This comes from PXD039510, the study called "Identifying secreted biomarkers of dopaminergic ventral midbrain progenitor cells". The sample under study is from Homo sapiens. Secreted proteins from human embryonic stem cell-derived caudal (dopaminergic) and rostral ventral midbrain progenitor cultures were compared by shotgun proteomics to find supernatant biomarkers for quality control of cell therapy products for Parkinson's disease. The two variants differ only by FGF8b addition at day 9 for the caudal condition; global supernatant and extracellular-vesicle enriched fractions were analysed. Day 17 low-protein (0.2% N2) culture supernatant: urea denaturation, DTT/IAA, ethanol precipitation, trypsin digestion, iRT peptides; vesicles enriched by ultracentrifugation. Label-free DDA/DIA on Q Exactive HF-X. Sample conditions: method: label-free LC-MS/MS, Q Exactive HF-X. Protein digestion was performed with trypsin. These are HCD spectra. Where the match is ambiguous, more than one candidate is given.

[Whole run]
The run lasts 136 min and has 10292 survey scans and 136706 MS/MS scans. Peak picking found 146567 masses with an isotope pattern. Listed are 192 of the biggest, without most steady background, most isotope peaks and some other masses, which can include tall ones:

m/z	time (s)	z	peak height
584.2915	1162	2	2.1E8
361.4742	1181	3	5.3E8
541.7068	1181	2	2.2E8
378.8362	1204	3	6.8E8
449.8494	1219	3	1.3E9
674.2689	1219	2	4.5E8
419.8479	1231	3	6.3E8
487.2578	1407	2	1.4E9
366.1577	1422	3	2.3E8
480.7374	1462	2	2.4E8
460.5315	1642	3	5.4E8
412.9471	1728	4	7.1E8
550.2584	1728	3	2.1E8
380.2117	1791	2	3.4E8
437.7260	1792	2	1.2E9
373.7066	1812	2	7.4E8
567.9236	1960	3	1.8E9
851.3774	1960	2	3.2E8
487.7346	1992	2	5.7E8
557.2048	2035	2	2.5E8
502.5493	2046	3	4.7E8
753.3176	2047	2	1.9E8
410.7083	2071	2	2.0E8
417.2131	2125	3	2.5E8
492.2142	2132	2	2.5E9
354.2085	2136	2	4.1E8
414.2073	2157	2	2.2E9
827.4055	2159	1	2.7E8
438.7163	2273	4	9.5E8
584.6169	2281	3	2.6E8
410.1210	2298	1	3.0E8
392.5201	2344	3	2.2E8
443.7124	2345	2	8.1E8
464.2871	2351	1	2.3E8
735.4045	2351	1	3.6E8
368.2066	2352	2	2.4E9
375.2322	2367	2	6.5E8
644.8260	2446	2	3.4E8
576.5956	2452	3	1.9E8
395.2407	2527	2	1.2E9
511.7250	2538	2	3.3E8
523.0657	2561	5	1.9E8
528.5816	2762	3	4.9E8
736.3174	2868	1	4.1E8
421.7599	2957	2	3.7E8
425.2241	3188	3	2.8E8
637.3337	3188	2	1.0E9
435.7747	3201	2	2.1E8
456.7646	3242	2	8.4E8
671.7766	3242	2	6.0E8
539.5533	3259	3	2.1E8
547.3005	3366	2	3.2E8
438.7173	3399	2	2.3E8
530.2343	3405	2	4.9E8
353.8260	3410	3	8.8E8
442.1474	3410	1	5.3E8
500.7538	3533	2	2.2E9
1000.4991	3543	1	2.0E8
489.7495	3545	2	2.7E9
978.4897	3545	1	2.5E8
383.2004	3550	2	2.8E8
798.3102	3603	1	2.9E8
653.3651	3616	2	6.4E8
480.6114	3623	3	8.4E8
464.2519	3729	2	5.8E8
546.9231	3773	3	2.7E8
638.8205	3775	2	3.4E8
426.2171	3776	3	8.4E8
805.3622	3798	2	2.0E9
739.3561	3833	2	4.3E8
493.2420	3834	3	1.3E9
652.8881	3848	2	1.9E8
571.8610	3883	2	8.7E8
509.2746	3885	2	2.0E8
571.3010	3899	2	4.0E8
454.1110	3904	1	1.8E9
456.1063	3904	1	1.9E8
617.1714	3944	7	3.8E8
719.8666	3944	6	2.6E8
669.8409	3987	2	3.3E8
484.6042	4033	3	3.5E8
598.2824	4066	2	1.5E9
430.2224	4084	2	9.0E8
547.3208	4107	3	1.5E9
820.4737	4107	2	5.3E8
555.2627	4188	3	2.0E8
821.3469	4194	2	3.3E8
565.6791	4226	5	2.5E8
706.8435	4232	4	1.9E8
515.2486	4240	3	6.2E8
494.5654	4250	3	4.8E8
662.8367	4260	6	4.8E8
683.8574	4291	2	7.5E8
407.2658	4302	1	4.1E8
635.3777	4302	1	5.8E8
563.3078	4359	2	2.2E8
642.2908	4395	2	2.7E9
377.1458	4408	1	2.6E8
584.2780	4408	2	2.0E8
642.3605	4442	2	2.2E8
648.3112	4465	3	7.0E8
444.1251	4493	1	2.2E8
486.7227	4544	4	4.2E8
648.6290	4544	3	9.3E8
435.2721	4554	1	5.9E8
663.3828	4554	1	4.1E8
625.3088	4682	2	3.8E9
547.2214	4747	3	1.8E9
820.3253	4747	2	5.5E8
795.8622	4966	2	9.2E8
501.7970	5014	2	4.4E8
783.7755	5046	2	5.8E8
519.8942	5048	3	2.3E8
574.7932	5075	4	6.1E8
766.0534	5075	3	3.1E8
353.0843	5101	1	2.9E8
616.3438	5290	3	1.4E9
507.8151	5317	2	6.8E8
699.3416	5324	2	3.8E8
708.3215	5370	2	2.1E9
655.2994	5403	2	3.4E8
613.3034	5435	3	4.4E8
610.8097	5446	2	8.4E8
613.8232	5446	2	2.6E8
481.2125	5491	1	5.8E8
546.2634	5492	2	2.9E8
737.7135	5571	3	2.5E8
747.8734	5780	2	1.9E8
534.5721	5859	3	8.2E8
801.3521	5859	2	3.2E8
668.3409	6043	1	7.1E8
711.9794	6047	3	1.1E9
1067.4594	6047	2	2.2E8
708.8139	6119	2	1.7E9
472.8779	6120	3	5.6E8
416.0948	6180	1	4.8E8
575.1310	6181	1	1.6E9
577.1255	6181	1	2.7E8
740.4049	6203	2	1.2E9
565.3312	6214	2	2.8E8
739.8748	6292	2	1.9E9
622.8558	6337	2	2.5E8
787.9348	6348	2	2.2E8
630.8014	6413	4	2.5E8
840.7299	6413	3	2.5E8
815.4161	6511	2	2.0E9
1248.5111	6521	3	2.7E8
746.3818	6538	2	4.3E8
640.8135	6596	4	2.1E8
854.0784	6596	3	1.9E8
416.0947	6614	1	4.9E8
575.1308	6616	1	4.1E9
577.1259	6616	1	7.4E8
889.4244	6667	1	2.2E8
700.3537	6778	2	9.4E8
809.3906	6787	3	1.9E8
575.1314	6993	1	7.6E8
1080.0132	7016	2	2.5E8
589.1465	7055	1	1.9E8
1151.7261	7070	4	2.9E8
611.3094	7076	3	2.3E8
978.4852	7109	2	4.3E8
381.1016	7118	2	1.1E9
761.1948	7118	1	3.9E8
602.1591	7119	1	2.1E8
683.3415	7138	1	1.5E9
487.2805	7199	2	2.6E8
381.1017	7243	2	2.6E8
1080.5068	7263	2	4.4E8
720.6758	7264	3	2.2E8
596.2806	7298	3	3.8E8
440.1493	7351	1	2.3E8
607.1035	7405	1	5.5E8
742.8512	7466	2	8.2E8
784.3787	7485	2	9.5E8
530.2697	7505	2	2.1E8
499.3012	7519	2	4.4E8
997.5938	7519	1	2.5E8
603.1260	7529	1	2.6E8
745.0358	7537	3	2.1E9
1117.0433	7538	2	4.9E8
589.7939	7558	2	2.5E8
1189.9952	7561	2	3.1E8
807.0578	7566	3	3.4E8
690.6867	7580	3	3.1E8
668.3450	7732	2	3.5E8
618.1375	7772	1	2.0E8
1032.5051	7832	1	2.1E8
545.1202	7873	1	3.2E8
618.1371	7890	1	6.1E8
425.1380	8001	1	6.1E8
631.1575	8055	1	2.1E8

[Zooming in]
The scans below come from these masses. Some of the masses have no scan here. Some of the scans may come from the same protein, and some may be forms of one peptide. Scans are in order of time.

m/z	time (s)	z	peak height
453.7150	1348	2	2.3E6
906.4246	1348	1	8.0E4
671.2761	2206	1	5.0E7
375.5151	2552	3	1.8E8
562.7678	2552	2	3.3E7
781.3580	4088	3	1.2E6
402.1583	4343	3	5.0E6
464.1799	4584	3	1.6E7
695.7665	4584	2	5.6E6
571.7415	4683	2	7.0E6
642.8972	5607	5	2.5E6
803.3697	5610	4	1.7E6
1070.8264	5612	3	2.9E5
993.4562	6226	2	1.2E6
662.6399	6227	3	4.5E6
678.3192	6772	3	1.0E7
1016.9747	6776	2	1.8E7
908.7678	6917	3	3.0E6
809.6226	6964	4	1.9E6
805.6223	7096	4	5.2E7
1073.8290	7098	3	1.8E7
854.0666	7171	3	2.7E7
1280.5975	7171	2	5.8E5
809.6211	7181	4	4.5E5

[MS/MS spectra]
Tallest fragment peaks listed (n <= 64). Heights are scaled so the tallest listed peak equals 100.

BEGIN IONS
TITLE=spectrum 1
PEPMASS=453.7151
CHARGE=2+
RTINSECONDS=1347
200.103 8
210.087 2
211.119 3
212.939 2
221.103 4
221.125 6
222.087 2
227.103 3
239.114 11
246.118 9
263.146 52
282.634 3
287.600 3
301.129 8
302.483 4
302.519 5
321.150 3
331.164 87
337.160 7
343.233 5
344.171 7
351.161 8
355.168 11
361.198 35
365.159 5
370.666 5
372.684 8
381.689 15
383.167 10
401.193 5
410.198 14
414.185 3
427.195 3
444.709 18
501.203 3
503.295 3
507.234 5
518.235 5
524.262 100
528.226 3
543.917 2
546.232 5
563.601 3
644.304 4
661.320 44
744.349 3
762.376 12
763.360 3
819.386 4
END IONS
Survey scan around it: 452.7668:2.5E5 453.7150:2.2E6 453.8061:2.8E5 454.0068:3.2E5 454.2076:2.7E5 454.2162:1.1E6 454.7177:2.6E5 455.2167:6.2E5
Ion assignments: 211.119 [TH-CO internal]; 221.103 [TH-H2O internal]; 239.114 [TH internal]; 301.129 [HY internal]; 331.164 [y(4) 2+]; 344.171 [y(2)-NH3]; 361.198 [y(2)]; 365.159 [b(4)-H2O]; 372.684 [y(5)-H2O 2+]; 381.689 [y(5) 2+]; 383.167 [b(4)]; 401.193 [y(6)-H2O 2+]; 410.198 [y(6) 2+]; 444.709 [precursor-H2O 2+]; 507.234 [y(3)-NH3]; 518.235 [a(5)]; 524.262 [y(3)]; 546.232 [b(5)]; 661.320 [y(4)]; 819.386 [y(6)]
Match: SGTHYWR
Estimated confidence: 0.99
Protein: Hemopexin (HPX, P02790)

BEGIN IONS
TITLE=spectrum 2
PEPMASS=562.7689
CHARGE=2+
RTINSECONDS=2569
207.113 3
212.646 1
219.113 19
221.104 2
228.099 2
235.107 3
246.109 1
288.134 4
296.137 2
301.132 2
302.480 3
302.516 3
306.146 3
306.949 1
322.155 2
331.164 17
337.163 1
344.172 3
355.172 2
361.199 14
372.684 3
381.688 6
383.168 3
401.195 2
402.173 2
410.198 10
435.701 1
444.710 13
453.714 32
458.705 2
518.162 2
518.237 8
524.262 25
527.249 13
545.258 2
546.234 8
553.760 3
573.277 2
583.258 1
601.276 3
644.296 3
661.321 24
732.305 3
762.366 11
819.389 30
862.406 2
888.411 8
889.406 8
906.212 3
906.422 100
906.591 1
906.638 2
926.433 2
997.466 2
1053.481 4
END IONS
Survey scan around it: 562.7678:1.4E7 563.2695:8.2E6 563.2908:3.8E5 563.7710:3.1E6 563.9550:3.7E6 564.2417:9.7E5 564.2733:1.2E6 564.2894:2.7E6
Relative to scan 1, this peptide measures about 218.11 Da heavier. Shared peaks include scan 1's y(2), y(3), y(4), y(4) 2+, y(5) 2+, y(6) and y(6) 2+. Shifted by that mass: that scan's b(4) to 601.276 (b(6) here).
Ion assignments: 207.113 [FS-CO internal]; 219.113 [b(2)]; 228.099 [SGT-H2O internal]; 235.107 [FS internal]; 246.109 [SGT internal]; 288.134 [b(3)-H2O]; 296.137 [GTH internal]; 301.132 [HY internal]; 306.146 [b(3)]; 331.164 [y(4) 2+]; 344.172 [y(2)-NH3]; 361.199 [y(2)]; 372.684 [y(5)-H2O 2+]; 381.688 [y(5) 2+]; 383.168 [SGTH internal]; 401.195 [y(6)-H2O 2+]; 410.198 [y(6) 2+]; 444.710 [y(7)-H2O 2+]; 453.714 [y(7) 2+]; 524.262 [y(3)]; 527.249 [y(8) 2+]; 553.760 [precursor-H2O 2+]; 573.277 [a(6)]; 583.258 [b(6)-H2O]; 601.276 [b(6)]; 644.296 [y(4)-NH3]; 661.321 [y(4)]; 762.366 [y(5)]; 819.389 [y(6)]; 888.411 [y(7)-H2O]; 906.422 [y(7)]; 1053.481 [y(8)]
Match: AFSGTHYWR
Estimated confidence: 0.99
Protein: Hemopexin (HPX, P02790)

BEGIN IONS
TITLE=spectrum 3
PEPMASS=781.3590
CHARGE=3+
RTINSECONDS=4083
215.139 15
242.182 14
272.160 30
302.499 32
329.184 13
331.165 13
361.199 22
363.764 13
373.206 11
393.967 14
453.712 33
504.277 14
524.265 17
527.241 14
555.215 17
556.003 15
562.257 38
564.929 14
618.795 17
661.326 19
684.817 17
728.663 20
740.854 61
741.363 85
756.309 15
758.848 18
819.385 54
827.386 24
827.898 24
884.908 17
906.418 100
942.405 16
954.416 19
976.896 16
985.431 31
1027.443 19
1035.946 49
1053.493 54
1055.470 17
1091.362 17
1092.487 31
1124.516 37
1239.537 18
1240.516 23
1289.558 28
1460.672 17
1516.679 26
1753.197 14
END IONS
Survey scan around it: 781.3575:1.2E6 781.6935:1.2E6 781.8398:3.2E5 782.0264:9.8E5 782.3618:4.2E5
Compared with scan 2, the neutral mass is about 1217.53 Da heavier. The peaks in common include scan 2's y(3), y(4), y(4) 2+, y(6), y(7), y(7) 2+, y(8) and y(8) 2+.
Ion assignments: 215.139 [LT internal]; 272.160 [b(3)]; 331.165 [y(4) 2+]; 361.199 [y(2)]; 373.206 [b(4)]; 453.712 [y(7) 2+]; 524.265 [y(3)]; 527.241 [y(8) 2+]; 661.326 [y(4)]; 728.663 [y(19) 3+]; 758.848 [y(13) 2+]; 819.385 [y(6)]; 827.386 [y(14) 2+]; 906.418 [y(7)]; 954.416 [b(10)]; 976.896 [y(17)-NH3 2+]; 985.431 [y(17) 2+]; 1027.443 [y(18)-NH3 2+]; 1035.946 [y(18) 2+]; 1053.493 [y(8)]; 1055.470 [b(11)]; 1092.487 [y(19) 2+]; 1124.516 [y(9)]; 1289.558 [b(13)]; 1516.679 [y(13)]
Match: SALTSDNHGATYAFSGTHYWR
Estimated confidence: 0.99
Protein: Hemopexin (HPX, P02790)

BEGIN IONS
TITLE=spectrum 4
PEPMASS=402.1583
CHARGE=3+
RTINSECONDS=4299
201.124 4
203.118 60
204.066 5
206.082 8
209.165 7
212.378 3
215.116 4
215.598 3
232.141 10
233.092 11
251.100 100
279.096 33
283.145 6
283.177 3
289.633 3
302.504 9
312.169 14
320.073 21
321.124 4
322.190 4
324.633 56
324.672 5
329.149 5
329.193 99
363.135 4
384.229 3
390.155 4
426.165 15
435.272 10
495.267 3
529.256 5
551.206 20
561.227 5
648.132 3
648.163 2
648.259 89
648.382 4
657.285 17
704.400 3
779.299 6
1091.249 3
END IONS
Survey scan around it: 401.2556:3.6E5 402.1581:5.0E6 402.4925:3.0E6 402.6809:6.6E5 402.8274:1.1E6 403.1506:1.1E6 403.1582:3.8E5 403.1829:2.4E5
Ion assignments: 215.116 [y(2)-NH3]; 232.141 [y(2)]; 251.100 [a(2)]; 279.096 [b(2)]; 312.169 [y(3)-NH3]; 320.073 [PC[Cysteinyl] internal]; 324.633 [y(5) 2+]; 329.193 [y(3)]; 390.155 [y(6) 2+]; 426.165 [b(3)]; 551.206 [y(4)]; 648.259 [y(5)]; 779.299 [y(6)]
Match: DYFMPC[Cysteinyl]PGR
Estimated confidence: 0.90
Protein: Hemopexin (HPX, P02790)

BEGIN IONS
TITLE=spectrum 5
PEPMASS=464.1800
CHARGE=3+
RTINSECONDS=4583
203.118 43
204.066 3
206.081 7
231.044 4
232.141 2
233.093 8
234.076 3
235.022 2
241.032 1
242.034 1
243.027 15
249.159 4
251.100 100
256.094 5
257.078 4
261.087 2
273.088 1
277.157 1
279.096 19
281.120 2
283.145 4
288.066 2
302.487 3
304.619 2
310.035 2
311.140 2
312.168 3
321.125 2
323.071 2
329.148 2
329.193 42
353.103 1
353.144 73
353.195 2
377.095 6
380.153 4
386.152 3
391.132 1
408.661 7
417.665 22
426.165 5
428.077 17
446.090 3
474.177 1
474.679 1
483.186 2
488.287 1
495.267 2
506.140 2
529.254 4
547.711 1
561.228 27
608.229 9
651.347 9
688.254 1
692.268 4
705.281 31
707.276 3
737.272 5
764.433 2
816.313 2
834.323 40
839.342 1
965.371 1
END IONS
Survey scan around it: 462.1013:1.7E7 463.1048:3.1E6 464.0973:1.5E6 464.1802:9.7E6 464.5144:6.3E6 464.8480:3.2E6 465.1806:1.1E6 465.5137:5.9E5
Against scan 4, this peptide measures about 186.07 Da heavier. The peaks in common include that scan's b(2), b(3), y(2) and y(3). Moved by the same mass, divided by the ion's charge: scan 4's y(4) to 737.272, y(5) to 834.323, y(5) 2+ to 417.665, y(6) to 965.371, y(6) 2+ to 483.186.
Ion assignments: 232.141 [y(2)]; 251.100 [a(2)]; 261.087 [b(2)-H2O]; 279.096 [b(2)]; 283.145 [YF-CO internal]; 311.140 [YF internal]; 312.168 [y(3)-NH3]; 329.193 [y(3)]; 417.665 [y(5) 2+]; 426.165 [b(3)]; 483.186 [y(6) 2+]; 506.140 [PC[Glutathione] internal]; 737.272 [y(4)]; 834.323 [y(5)]; 965.371 [y(6)]
Match: DYFMPC[Glutathione]PGR
Estimated confidence: 0.90
Protein: Hemopexin (HPX, P02790)

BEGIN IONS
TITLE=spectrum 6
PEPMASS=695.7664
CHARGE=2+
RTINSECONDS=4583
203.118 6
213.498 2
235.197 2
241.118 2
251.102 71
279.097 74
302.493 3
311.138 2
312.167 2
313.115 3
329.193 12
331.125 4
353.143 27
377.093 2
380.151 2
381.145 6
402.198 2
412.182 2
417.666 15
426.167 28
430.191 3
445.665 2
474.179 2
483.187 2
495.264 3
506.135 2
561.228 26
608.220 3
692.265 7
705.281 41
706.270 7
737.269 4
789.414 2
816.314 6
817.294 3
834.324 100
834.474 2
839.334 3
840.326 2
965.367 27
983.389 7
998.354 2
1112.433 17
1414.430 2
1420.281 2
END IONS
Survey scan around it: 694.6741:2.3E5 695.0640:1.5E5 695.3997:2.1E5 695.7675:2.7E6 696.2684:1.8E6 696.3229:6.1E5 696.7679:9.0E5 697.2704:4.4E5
Same neutral mass as scan 5, in a different charge state and at about the same time. Shared peaks include scan 5's b(2), b(3), y(3), y(4), y(5), y(5) 2+, y(6) and y(6) 2+.
Ion assignments: 251.102 [a(2)]; 279.097 [b(2)]; 311.138 [YF internal]; 312.167 [y(3)-NH3]; 329.193 [y(3)]; 417.666 [y(5) 2+]; 426.167 [b(3)]; 483.187 [y(6) 2+]; 506.135 [PC[Glutathione] internal]; 737.269 [y(4)]; 817.294 [y(5)-NH3]; 834.324 [y(5)]; 965.367 [y(6)]; 1112.433 [y(7)]
Match: DYFMPC[Glutathione]PGR
Estimated confidence: 0.90
Protein: Hemopexin (HPX, P02790)

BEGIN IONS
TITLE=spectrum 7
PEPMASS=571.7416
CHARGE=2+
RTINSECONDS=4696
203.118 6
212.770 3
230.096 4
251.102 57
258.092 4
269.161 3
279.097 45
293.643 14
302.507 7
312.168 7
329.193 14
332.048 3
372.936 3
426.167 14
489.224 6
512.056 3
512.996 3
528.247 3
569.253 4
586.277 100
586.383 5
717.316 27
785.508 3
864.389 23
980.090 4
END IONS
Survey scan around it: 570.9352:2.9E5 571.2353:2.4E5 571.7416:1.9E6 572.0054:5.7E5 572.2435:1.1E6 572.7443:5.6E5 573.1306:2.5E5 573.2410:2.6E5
Against scan 4, this peptide measures about 61.98 Da lighter. Recurring here: that scan's b(2), b(3) and y(3). Moved by the same mass, divided by the ion's charge: scan 4's y(4) to 489.224, y(5) to 586.277, y(5) 2+ to 293.643, y(6) to 717.316.
Ion assignments: 230.096 [PC[Carbamidomethyl]-CO internal]; 251.102 [a(2)]; 258.092 [PC[Carbamidomethyl] internal]; 279.097 [b(2)]; 293.643 [y(5) 2+]; 312.168 [y(3)-NH3]; 329.193 [y(3)]; 426.167 [b(3)]; 489.224 [y(4)]; 569.253 [y(5)-NH3]; 586.277 [y(5)]; 717.316 [y(6)]; 864.389 [y(7)]
Match: DYFMPC[Carbamidomethyl]PGR
Estimated confidence: 0.99
Protein: Hemopexin (HPX, P02790)

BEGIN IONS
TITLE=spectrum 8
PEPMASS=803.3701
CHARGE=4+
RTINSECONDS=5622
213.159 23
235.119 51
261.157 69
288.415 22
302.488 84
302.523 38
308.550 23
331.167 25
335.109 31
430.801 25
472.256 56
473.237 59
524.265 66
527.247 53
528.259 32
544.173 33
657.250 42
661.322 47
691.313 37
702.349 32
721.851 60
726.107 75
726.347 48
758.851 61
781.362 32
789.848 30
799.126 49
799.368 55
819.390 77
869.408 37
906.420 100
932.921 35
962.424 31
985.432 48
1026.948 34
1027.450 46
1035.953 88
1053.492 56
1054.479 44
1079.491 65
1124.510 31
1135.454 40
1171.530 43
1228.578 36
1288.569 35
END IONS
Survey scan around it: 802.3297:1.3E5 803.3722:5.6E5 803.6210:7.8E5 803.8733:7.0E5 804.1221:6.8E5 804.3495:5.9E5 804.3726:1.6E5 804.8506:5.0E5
Against scan 3, the neutral mass is about 868.40 Da heavier. Shared peaks include that scan's y(6), y(7), y(8), y(8) 2+, y(9), y(13) 2+, y(17) 2+ and y(18) 2+.
Ion assignments: 213.159 [LV internal]; 235.119 [PH internal]; 331.167 [y(4) 2+]; 524.265 [y(3)]; 527.247 [y(8) 2+]; 544.173 [b(4)]; 657.250 [b(5)]; 661.322 [y(4)]; 726.107 [y(26) 4+]; 758.851 [y(13) 2+]; 781.362 [y(21) 3+]; 799.126 [precursor-NH3 4+]; 819.390 [y(6)]; 869.408 [b(7)]; 906.420 [y(7)]; 932.921 [y(16)-H2O 2+]; 962.424 [b(18) 2+]; 985.432 [y(17) 2+]; 1026.948 [y(18)-H2O 2+]; 1027.450 [b(9)]; 1035.953 [y(18) 2+]; 1053.492 [y(8)]; 1079.491 [b(20) 2+]; 1124.510 [y(9)]; 1171.530 [y(21) 2+]
Match: C[Cysteinyl]SPHLVLSALTSDNHGATYAFSGTHYWR
Estimated confidence: 0.85
Protein: Hemopexin (HPX, P02790)

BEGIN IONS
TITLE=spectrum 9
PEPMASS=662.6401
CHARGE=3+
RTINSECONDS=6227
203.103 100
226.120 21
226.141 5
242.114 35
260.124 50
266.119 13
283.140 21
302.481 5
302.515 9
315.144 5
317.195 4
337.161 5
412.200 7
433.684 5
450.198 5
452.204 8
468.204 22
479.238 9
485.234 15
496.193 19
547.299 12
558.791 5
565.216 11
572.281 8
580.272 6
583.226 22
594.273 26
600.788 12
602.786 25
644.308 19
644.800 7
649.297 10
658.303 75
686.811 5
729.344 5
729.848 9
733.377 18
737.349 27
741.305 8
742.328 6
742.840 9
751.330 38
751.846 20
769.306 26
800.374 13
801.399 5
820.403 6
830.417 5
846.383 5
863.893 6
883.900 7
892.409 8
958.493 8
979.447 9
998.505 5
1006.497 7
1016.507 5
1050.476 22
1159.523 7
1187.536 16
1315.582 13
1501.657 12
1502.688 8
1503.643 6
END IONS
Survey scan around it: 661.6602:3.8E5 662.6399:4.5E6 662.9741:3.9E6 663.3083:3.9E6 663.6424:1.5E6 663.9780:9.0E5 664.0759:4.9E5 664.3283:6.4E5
Ion assignments: 203.103 [y(2)]; 226.120 [PQ internal]; 242.114 [y(3)-H2O]; 260.124 [y(3)]; 283.140 [PQG internal]; 315.144 [QW internal]; 337.161 [AHQ internal]; 412.200 [QWP internal]; 433.684 [b(7) 2+]; 452.204 [HQW internal]; 468.204 [y(5)-NH3]; 485.234 [y(5)]; 496.193 [b(4)]; 547.299 [PIAHQ internal]; 565.216 [b(5)-H2O]; 583.226 [b(5)]; 594.273 [b(10) 2+]; 600.788 [y(11)-NH3 2+]; 649.297 [b(11)-H2O 2+]; 658.303 [b(11) 2+]; 733.377 [PIAHQW internal]; 737.349 [y(13)-NH3 2+]; 741.305 [a(6)]; 742.328 [b(12)-H2O 2+]; 769.306 [b(6)]; 863.893 [b(14) 2+]; 883.900 [b(15)-NH3 2+]; 892.409 [b(15) 2+]; 979.447 [b(8)]; 1050.476 [b(9)]; 1187.536 [b(10)]; 1315.582 [b(11)]
Match: DGWHSWPIAHQWPQGPS
Estimated confidence: 0.99
Protein: Hemopexin (HPX, P02790)

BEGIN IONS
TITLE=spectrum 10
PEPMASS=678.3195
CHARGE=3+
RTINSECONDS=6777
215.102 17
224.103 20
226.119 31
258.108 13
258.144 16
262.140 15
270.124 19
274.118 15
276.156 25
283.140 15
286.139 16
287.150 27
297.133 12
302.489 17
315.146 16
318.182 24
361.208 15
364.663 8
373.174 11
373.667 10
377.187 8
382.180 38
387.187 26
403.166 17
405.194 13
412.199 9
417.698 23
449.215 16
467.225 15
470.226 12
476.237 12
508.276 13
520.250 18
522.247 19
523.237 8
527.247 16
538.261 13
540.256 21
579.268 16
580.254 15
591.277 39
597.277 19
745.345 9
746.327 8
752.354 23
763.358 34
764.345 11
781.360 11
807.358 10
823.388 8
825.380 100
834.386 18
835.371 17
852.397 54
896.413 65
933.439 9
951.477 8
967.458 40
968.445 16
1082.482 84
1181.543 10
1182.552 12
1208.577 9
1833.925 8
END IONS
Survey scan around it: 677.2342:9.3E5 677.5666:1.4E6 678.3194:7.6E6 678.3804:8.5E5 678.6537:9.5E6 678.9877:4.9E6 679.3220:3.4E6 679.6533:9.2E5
Ion assignments: 215.102 [VD internal]; 226.119 [PQ internal]; 258.108 [DAA internal]; 258.144 [y(2)-H2O]; 274.118 [SW internal]; 276.156 [y(2)]; 283.140 [PQG internal]; 286.139 [AVD internal]; 287.150 [a(2)]; 297.133 [b(2)-H2O]; 315.146 [b(2)]; 373.174 [SAVD internal]; 387.187 [y(3)-H2O]; 405.194 [y(3)]; 412.199 [b(3)]; 467.225 [PQGPS internal]; 470.226 [PSAVD internal]; 522.247 [b(4)-H2O]; 523.237 [b(4)-NH3]; 538.261 [PQGPSA internal]; 540.256 [b(4)]; 579.268 [b(5)-H2O]; 580.254 [b(5)-NH3]; 591.277 [y(4)]; 597.277 [b(5)]; 763.358 [b(7)-H2O]; 764.345 [b(7)-NH3]; 781.360 [b(7)]; 807.358 [y(6)-H2O]; 825.380 [y(6)]; 834.386 [b(8)-H2O]; 835.371 [b(8)-NH3]; 852.397 [b(8)]; 896.413 [y(7)]; 951.477 [b(9)]; 967.458 [y(8)]; 1082.482 [y(9)]; 1181.543 [y(10)]; 1182.552 [y(10) isotope]; 1208.577 [b(12)]
Match: QWPQGPSAVDAAFSWEEK
Estimated confidence: 0.99
Protein: Hemopexin (HPX, P02790)

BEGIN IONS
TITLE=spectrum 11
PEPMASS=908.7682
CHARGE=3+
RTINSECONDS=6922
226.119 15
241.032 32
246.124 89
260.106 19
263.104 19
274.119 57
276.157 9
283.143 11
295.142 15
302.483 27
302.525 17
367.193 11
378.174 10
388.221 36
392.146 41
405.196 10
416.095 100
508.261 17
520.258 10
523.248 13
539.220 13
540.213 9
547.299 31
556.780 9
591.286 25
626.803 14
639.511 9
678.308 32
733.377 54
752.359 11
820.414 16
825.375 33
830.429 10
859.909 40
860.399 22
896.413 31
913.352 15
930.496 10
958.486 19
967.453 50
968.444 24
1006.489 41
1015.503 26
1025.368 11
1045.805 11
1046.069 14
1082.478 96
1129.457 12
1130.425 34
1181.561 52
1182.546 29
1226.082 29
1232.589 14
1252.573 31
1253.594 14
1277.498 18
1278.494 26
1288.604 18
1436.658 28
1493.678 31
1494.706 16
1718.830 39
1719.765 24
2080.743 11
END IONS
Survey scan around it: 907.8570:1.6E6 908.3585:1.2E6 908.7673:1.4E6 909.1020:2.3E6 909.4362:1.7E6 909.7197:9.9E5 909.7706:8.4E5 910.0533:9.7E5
Against scan 10, this peptide measures about 691.35 Da heavier. The peaks in common include that scan's y(2), y(3), y(4), y(6), y(7), y(8), y(9) and y(10). Moved by the same mass: scan 10's b(2) to 1006.489 (b(8) here), b(5) to 1288.604 (b(11) here).
Ion assignments: 226.119 [PQ internal]; 246.124 [a(2)]; 274.119 [b(2)]; 276.157 [y(2)]; 405.196 [y(3)]; 547.299 [PIAHQ internal]; 591.286 [y(4)]; 626.803 [y(11) 2+]; 678.308 [y(5)]; 733.377 [PIAHQW internal]; 820.414 [b(7)]; 825.375 [y(6)]; 859.909 [y(16) 2+]; 896.413 [y(7)]; 967.453 [y(8)]; 1006.489 [b(8)]; 1082.478 [y(9)]; 1181.561 [y(10)]; 1226.082 [y(22) 2+]; 1252.573 [y(11)]; 1288.604 [b(11)]; 1436.658 [y(13)]; 1493.678 [y(14)]; 1718.830 [y(16)]
Match: SWPIAHQWPQGPSAVDAAFSWEEK
Estimated confidence: 0.99
Protein: Hemopexin (HPX, P02790)

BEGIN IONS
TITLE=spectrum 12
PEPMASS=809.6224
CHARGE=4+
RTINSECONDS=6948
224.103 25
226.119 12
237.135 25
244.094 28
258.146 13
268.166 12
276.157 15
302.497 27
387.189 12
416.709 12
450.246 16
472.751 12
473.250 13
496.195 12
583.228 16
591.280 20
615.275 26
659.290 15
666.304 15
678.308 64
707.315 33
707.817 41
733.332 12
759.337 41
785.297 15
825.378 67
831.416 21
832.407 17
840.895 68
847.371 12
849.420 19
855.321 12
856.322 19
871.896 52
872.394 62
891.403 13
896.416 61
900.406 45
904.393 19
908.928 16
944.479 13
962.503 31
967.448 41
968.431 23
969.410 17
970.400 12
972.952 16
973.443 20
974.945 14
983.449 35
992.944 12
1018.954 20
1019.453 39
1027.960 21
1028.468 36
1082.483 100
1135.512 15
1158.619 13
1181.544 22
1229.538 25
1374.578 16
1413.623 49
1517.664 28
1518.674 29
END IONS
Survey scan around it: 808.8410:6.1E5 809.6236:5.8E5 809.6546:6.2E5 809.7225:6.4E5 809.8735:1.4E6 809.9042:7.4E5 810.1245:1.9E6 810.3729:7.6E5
Compared with scan 11, this peptide measures about 511.18 Da heavier. Recurring here: that scan's y(2), y(4), y(5), y(6), y(7), y(8), y(9) and y(10). Shifted by that mass: scan 11's b(2) to 785.297 (b(6) here), b(8) to 1517.664 (b(12) here).
Ion assignments: 226.119 [PQ internal]; 258.146 [y(2)-H2O]; 276.157 [y(2)]; 387.189 [y(3)-H2O]; 450.246 [IAHQ internal]; 496.195 [b(4)]; 583.228 [b(5)]; 591.280 [y(4)]; 666.304 [b(11) 2+]; 678.308 [y(5)]; 759.337 [b(12) 2+]; 785.297 [b(6)]; 825.378 [y(6)]; 871.896 [b(14) 2+]; 872.394 [b(14) 2+ isotope]; 891.403 [b(15)-H2O 2+]; 896.416 [y(7)]; 900.406 [b(15) 2+]; 967.448 [y(8)]; 983.449 [b(17)-H2O 2+]; 1018.954 [b(18)-H2O 2+]; 1019.453 [b(18)-NH3 2+]; 1027.960 [b(18) 2+]; 1028.468 [b(18) 2+ isotope]; 1082.483 [y(9)]; 1181.544 [y(10)]; 1517.664 [b(12)]; 1518.674 [b(12) isotope]
Match: DGWHSW[Oxidation]PIAHQWPQGPSAVDAAFSWEEK
Estimated confidence: 0.70
Protein: Hemopexin (HPX, P02790), if the peptide is right

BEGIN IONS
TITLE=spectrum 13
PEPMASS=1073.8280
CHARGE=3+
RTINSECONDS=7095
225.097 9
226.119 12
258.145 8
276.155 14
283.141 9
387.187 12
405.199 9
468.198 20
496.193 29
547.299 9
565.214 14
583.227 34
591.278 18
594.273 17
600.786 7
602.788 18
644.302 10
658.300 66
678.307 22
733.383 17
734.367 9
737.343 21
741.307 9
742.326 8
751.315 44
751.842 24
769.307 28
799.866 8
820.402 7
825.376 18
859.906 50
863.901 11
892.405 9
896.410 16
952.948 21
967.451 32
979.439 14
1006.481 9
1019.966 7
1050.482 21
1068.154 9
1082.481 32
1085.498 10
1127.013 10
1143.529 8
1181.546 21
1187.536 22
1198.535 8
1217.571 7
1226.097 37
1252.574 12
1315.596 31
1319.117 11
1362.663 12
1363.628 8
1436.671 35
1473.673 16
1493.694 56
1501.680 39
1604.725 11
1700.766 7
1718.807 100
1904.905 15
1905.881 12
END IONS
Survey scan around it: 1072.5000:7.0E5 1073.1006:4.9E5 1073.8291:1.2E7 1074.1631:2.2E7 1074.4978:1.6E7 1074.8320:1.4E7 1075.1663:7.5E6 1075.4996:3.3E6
Compared with scan 11, the neutral mass is about 495.18 Da heavier. Shared peaks include scan 11's y(9), y(10), y(11), y(13), y(14), y(16), y(16) 2+ and y(22) 2+. Shifted by that mass: scan 11's b(2) to 769.307 (b(6) here), b(7) to 1315.596 (b(11) here), b(8) to 1501.680 (b(12) here).
Ion assignments: 225.097 [HS internal]; 226.119 [PQ internal]; 258.145 [y(2)-H2O]; 276.155 [y(2)]; 283.141 [PQG internal]; 387.187 [y(3)-H2O]; 405.199 [y(3)]; 468.198 [a(4)]; 496.193 [b(4)]; 547.299 [PIAHQ internal]; 565.214 [b(5)-H2O]; 583.227 [b(5)]; 591.278 [y(4)]; 594.273 [b(10) 2+]; 658.300 [b(11) 2+]; 678.307 [y(5)]; 733.383 [PIAHQW internal]; 741.307 [a(6)]; 742.326 [b(12)-H2O 2+]; 769.307 [b(6)]; 799.866 [b(13) 2+]; 825.376 [y(6)]; 859.906 [y(16) 2+]; 863.901 [b(14) 2+]; 892.405 [b(15) 2+]; 896.410 [y(7)]; 952.948 [y(17) 2+]; 967.451 [y(8)]; 979.439 [b(8)]; 1019.966 [b(18) 2+]; 1050.482 [b(9)]; 1068.154 [precursor-NH3 3+]; 1082.481 [y(9)]; 1085.498 [y(19) 2+]; 1127.013 [b(20) 2+]; 1181.546 [y(10)]; 1187.536 [b(10)]; 1217.571 [y(22)-NH3 2+]; 1226.097 [y(22) 2+]; 1252.574 [y(11)]; 1315.596 [b(11)]; 1319.117 [y(23) 2+]; 1362.663 [y(24) 2+]; 1436.671 [y(13)]; 1473.673 [a(12)]; 1493.694 [y(14)]; 1501.680 [b(12)]; 1604.725 [y(15)-NH3]; 1700.766 [y(16)-H2O]; 1718.807 [y(16)]; 1904.905 [y(17)]
Match: DGWHSWPIAHQWPQGPSAVDAAFSWEEK
Estimated confidence: 0.99
Protein: Hemopexin (HPX, P02790)

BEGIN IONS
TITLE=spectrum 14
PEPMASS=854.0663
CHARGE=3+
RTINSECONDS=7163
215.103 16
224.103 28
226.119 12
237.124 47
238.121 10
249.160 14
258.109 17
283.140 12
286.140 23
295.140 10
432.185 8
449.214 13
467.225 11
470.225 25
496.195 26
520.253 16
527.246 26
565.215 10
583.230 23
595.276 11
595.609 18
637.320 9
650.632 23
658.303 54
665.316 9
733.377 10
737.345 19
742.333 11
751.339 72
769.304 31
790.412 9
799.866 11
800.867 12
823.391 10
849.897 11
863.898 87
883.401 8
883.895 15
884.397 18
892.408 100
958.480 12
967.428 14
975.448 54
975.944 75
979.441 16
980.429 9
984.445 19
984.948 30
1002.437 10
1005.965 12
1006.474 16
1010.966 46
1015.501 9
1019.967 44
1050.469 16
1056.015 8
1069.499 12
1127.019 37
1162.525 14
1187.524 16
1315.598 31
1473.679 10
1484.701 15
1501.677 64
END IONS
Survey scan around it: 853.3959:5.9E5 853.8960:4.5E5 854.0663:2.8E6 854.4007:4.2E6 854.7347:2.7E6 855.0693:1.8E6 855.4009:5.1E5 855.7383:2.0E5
Relative to scan 9, the neutral mass is about 574.28 Da heavier. The peaks in common include that scan's b(6), b(8), b(9), b(10), b(11), b(11) 2+, b(14) 2+ and b(15) 2+.
Ion assignments: 215.103 [VD internal]; 226.119 [PQ internal]; 237.124 [y(2)]; 258.109 [DAA internal]; 283.140 [PQG internal]; 286.140 [AVD internal]; 467.225 [PQGPS internal]; 470.225 [PSAVD internal]; 496.195 [b(4)]; 565.215 [b(5)-H2O]; 583.230 [b(5)]; 658.303 [b(11) 2+]; 733.377 [PIAHQW internal]; 742.333 [b(12)-H2O 2+]; 751.339 [b(12) 2+]; 769.304 [b(6)]; 799.866 [b(13) 2+]; 863.898 [b(14) 2+]; 883.401 [b(15)-H2O 2+]; 883.895 [b(15)-NH3 2+]; 884.397 [b(15)-NH3 2+ isotope]; 892.408 [b(15) 2+]; 975.448 [b(17)-H2O 2+]; 975.944 [b(17)-NH3 2+]; 979.441 [b(8)]; 984.445 [b(17) 2+]; 984.948 [b(17) 2+ isotope]; 1010.966 [b(18)-H2O 2+]; 1019.967 [b(18) 2+]; 1050.469 [b(9)]; 1069.499 [b(19) 2+]; 1127.019 [b(20) 2+]; 1162.525 [b(21) 2+]; 1187.524 [b(10)]; 1315.598 [b(11)]; 1473.679 [a(12)]; 1501.677 [b(12)]
Match: DGWHSWPIAHQWPQGPSAVDAAF
Estimated confidence: 0.99
Protein: Hemopexin (HPX, P02790)

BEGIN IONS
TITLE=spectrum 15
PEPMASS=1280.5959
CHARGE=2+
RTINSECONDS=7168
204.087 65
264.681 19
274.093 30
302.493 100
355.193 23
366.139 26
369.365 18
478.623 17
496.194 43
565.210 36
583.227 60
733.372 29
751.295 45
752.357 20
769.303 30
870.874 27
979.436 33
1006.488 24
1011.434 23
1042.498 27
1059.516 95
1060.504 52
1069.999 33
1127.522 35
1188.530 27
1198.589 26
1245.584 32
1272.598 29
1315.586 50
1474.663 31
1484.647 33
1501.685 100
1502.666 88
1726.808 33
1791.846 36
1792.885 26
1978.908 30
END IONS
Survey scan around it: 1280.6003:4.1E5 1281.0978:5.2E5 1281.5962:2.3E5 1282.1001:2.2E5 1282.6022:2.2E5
Same neutral mass as scan 14, at another charge and at about the same time. Recurring here: that scan's b(4), b(5), b(6), b(8), b(11) and b(12).
Ion assignments: 496.194 [b(4)]; 565.210 [b(5)-H2O]; 583.227 [b(5)]; 733.372 [PIAHQW internal]; 751.295 [b(6)-H2O]; 769.303 [b(6)]; 979.436 [b(8)]; 1042.498 [y(11)-NH3]; 1059.516 [y(11)]; 1060.504 [b(19)-H2O 2+]; 1245.584 [y(12)]; 1315.586 [b(11)]; 1484.647 [b(12)-NH3]; 1501.685 [b(12)]; 1726.808 [b(14)]; 1791.846 [y(17)]
Match: DGWHSWPIAHQWPQGPSAVDAAF
Estimated confidence: 0.90
Protein: Hemopexin (HPX, P02790)

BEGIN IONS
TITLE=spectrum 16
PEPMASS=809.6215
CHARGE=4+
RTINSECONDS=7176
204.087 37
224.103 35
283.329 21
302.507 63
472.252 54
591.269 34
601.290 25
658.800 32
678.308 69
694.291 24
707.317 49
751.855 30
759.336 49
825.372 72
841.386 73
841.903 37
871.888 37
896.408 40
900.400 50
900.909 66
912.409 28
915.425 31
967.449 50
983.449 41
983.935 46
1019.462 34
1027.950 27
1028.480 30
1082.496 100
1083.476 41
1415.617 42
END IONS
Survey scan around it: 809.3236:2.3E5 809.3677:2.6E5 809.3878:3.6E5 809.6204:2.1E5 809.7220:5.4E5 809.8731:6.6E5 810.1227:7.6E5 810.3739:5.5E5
Ion assignments: 591.269 [y(4)]; 678.308 [y(5)]; 759.336 [b(12) 2+]; 825.372 [y(6)]; 871.888 [b(14) 2+]; 896.408 [y(7)]; 900.400 [b(15) 2+]; 900.909 [b(15) 2+ isotope]; 967.449 [y(8)]; 983.449 [b(17)-H2O 2+]; 983.935 [b(17)-NH3 2+]; 1019.462 [b(18)-NH3 2+]; 1027.950 [b(18) 2+]
Match: DGWHSWP[Oxidation]IAHQWPQGPSAVDAAFSWEEK
Estimated confidence: 0.10
Other contenders: DGW[Oxidation]HSWPIAHQWPQGPSAVDAAFSWEEK - 0.10; DGWHSW[Oxidation]PIAHQWPQGPSAVDAAFSWEEK - 0.05; DGWHSWPIAHQW[Oxidation]PQGPSAVDAAFSWEEK - 0.05
Protein: Hemopexin (HPX, P02790), if the peptide is right

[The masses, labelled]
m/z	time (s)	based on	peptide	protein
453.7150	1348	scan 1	SGTHYWR	HPX
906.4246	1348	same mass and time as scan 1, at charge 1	SGTHYWR	HPX
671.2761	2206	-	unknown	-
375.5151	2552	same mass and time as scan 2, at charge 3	AFSGTHYWR	HPX
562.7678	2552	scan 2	AFSGTHYWR	HPX
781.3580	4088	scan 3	SALTSDNHGATYAFSGTHYWR	HPX
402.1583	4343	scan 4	DYFMPC[Cysteinyl]PGR	HPX
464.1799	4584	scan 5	DYFMPC[Glutathione]PGR	HPX
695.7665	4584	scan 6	DYFMPC[Glutathione]PGR	HPX
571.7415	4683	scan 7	DYFMPC[Carbamidomethyl]PGR	HPX
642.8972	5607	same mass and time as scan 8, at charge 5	C[Cysteinyl]SPHLVLSALTSDNHGATYAFSGTHYWR	HPX
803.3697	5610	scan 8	C[Cysteinyl]SPHLVLSALTSDNHGATYAFSGTHYWR	HPX
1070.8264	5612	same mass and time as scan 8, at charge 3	C[Cysteinyl]SPHLVLSALTSDNHGATYAFSGTHYWR	HPX
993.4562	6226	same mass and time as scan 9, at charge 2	DGWHSWPIAHQWPQGPS	HPX
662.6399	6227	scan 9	DGWHSWPIAHQWPQGPS	HPX
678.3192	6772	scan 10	QWPQGPSAVDAAFSWEEK	HPX
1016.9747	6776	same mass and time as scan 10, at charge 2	QWPQGPSAVDAAFSWEEK	HPX
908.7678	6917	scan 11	SWPIAHQWPQGPSAVDAAFSWEEK	HPX
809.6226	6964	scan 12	DGWHSW[Oxidation]PIAHQWPQGPSAVDAAFSWEEK (uncertain)	HPX, if the peptide is right
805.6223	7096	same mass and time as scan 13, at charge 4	DGWHSWPIAHQWPQGPSAVDAAFSWEEK	HPX
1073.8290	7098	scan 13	DGWHSWPIAHQWPQGPSAVDAAFSWEEK	HPX
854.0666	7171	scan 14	DGWHSWPIAHQWPQGPSAVDAAF	HPX
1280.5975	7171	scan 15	DGWHSWPIAHQWPQGPSAVDAAF	HPX
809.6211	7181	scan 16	DGWHSWP[Oxidation]IAHQWPQGPSAVDAAFSWEEK (only a guess)	HPX, if the peptide is right

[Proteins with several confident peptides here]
- Scans 1, 2, 3, 4, 5, 6, 7, 8, 9, 10, 11, 13, 14 and 15: 10 peptides of Hemopexin (HPX, P02790). These scans cover residues 226-234, 257-284 and 290-317 of its 462 residues. Scans 12 and 16 may belong here too.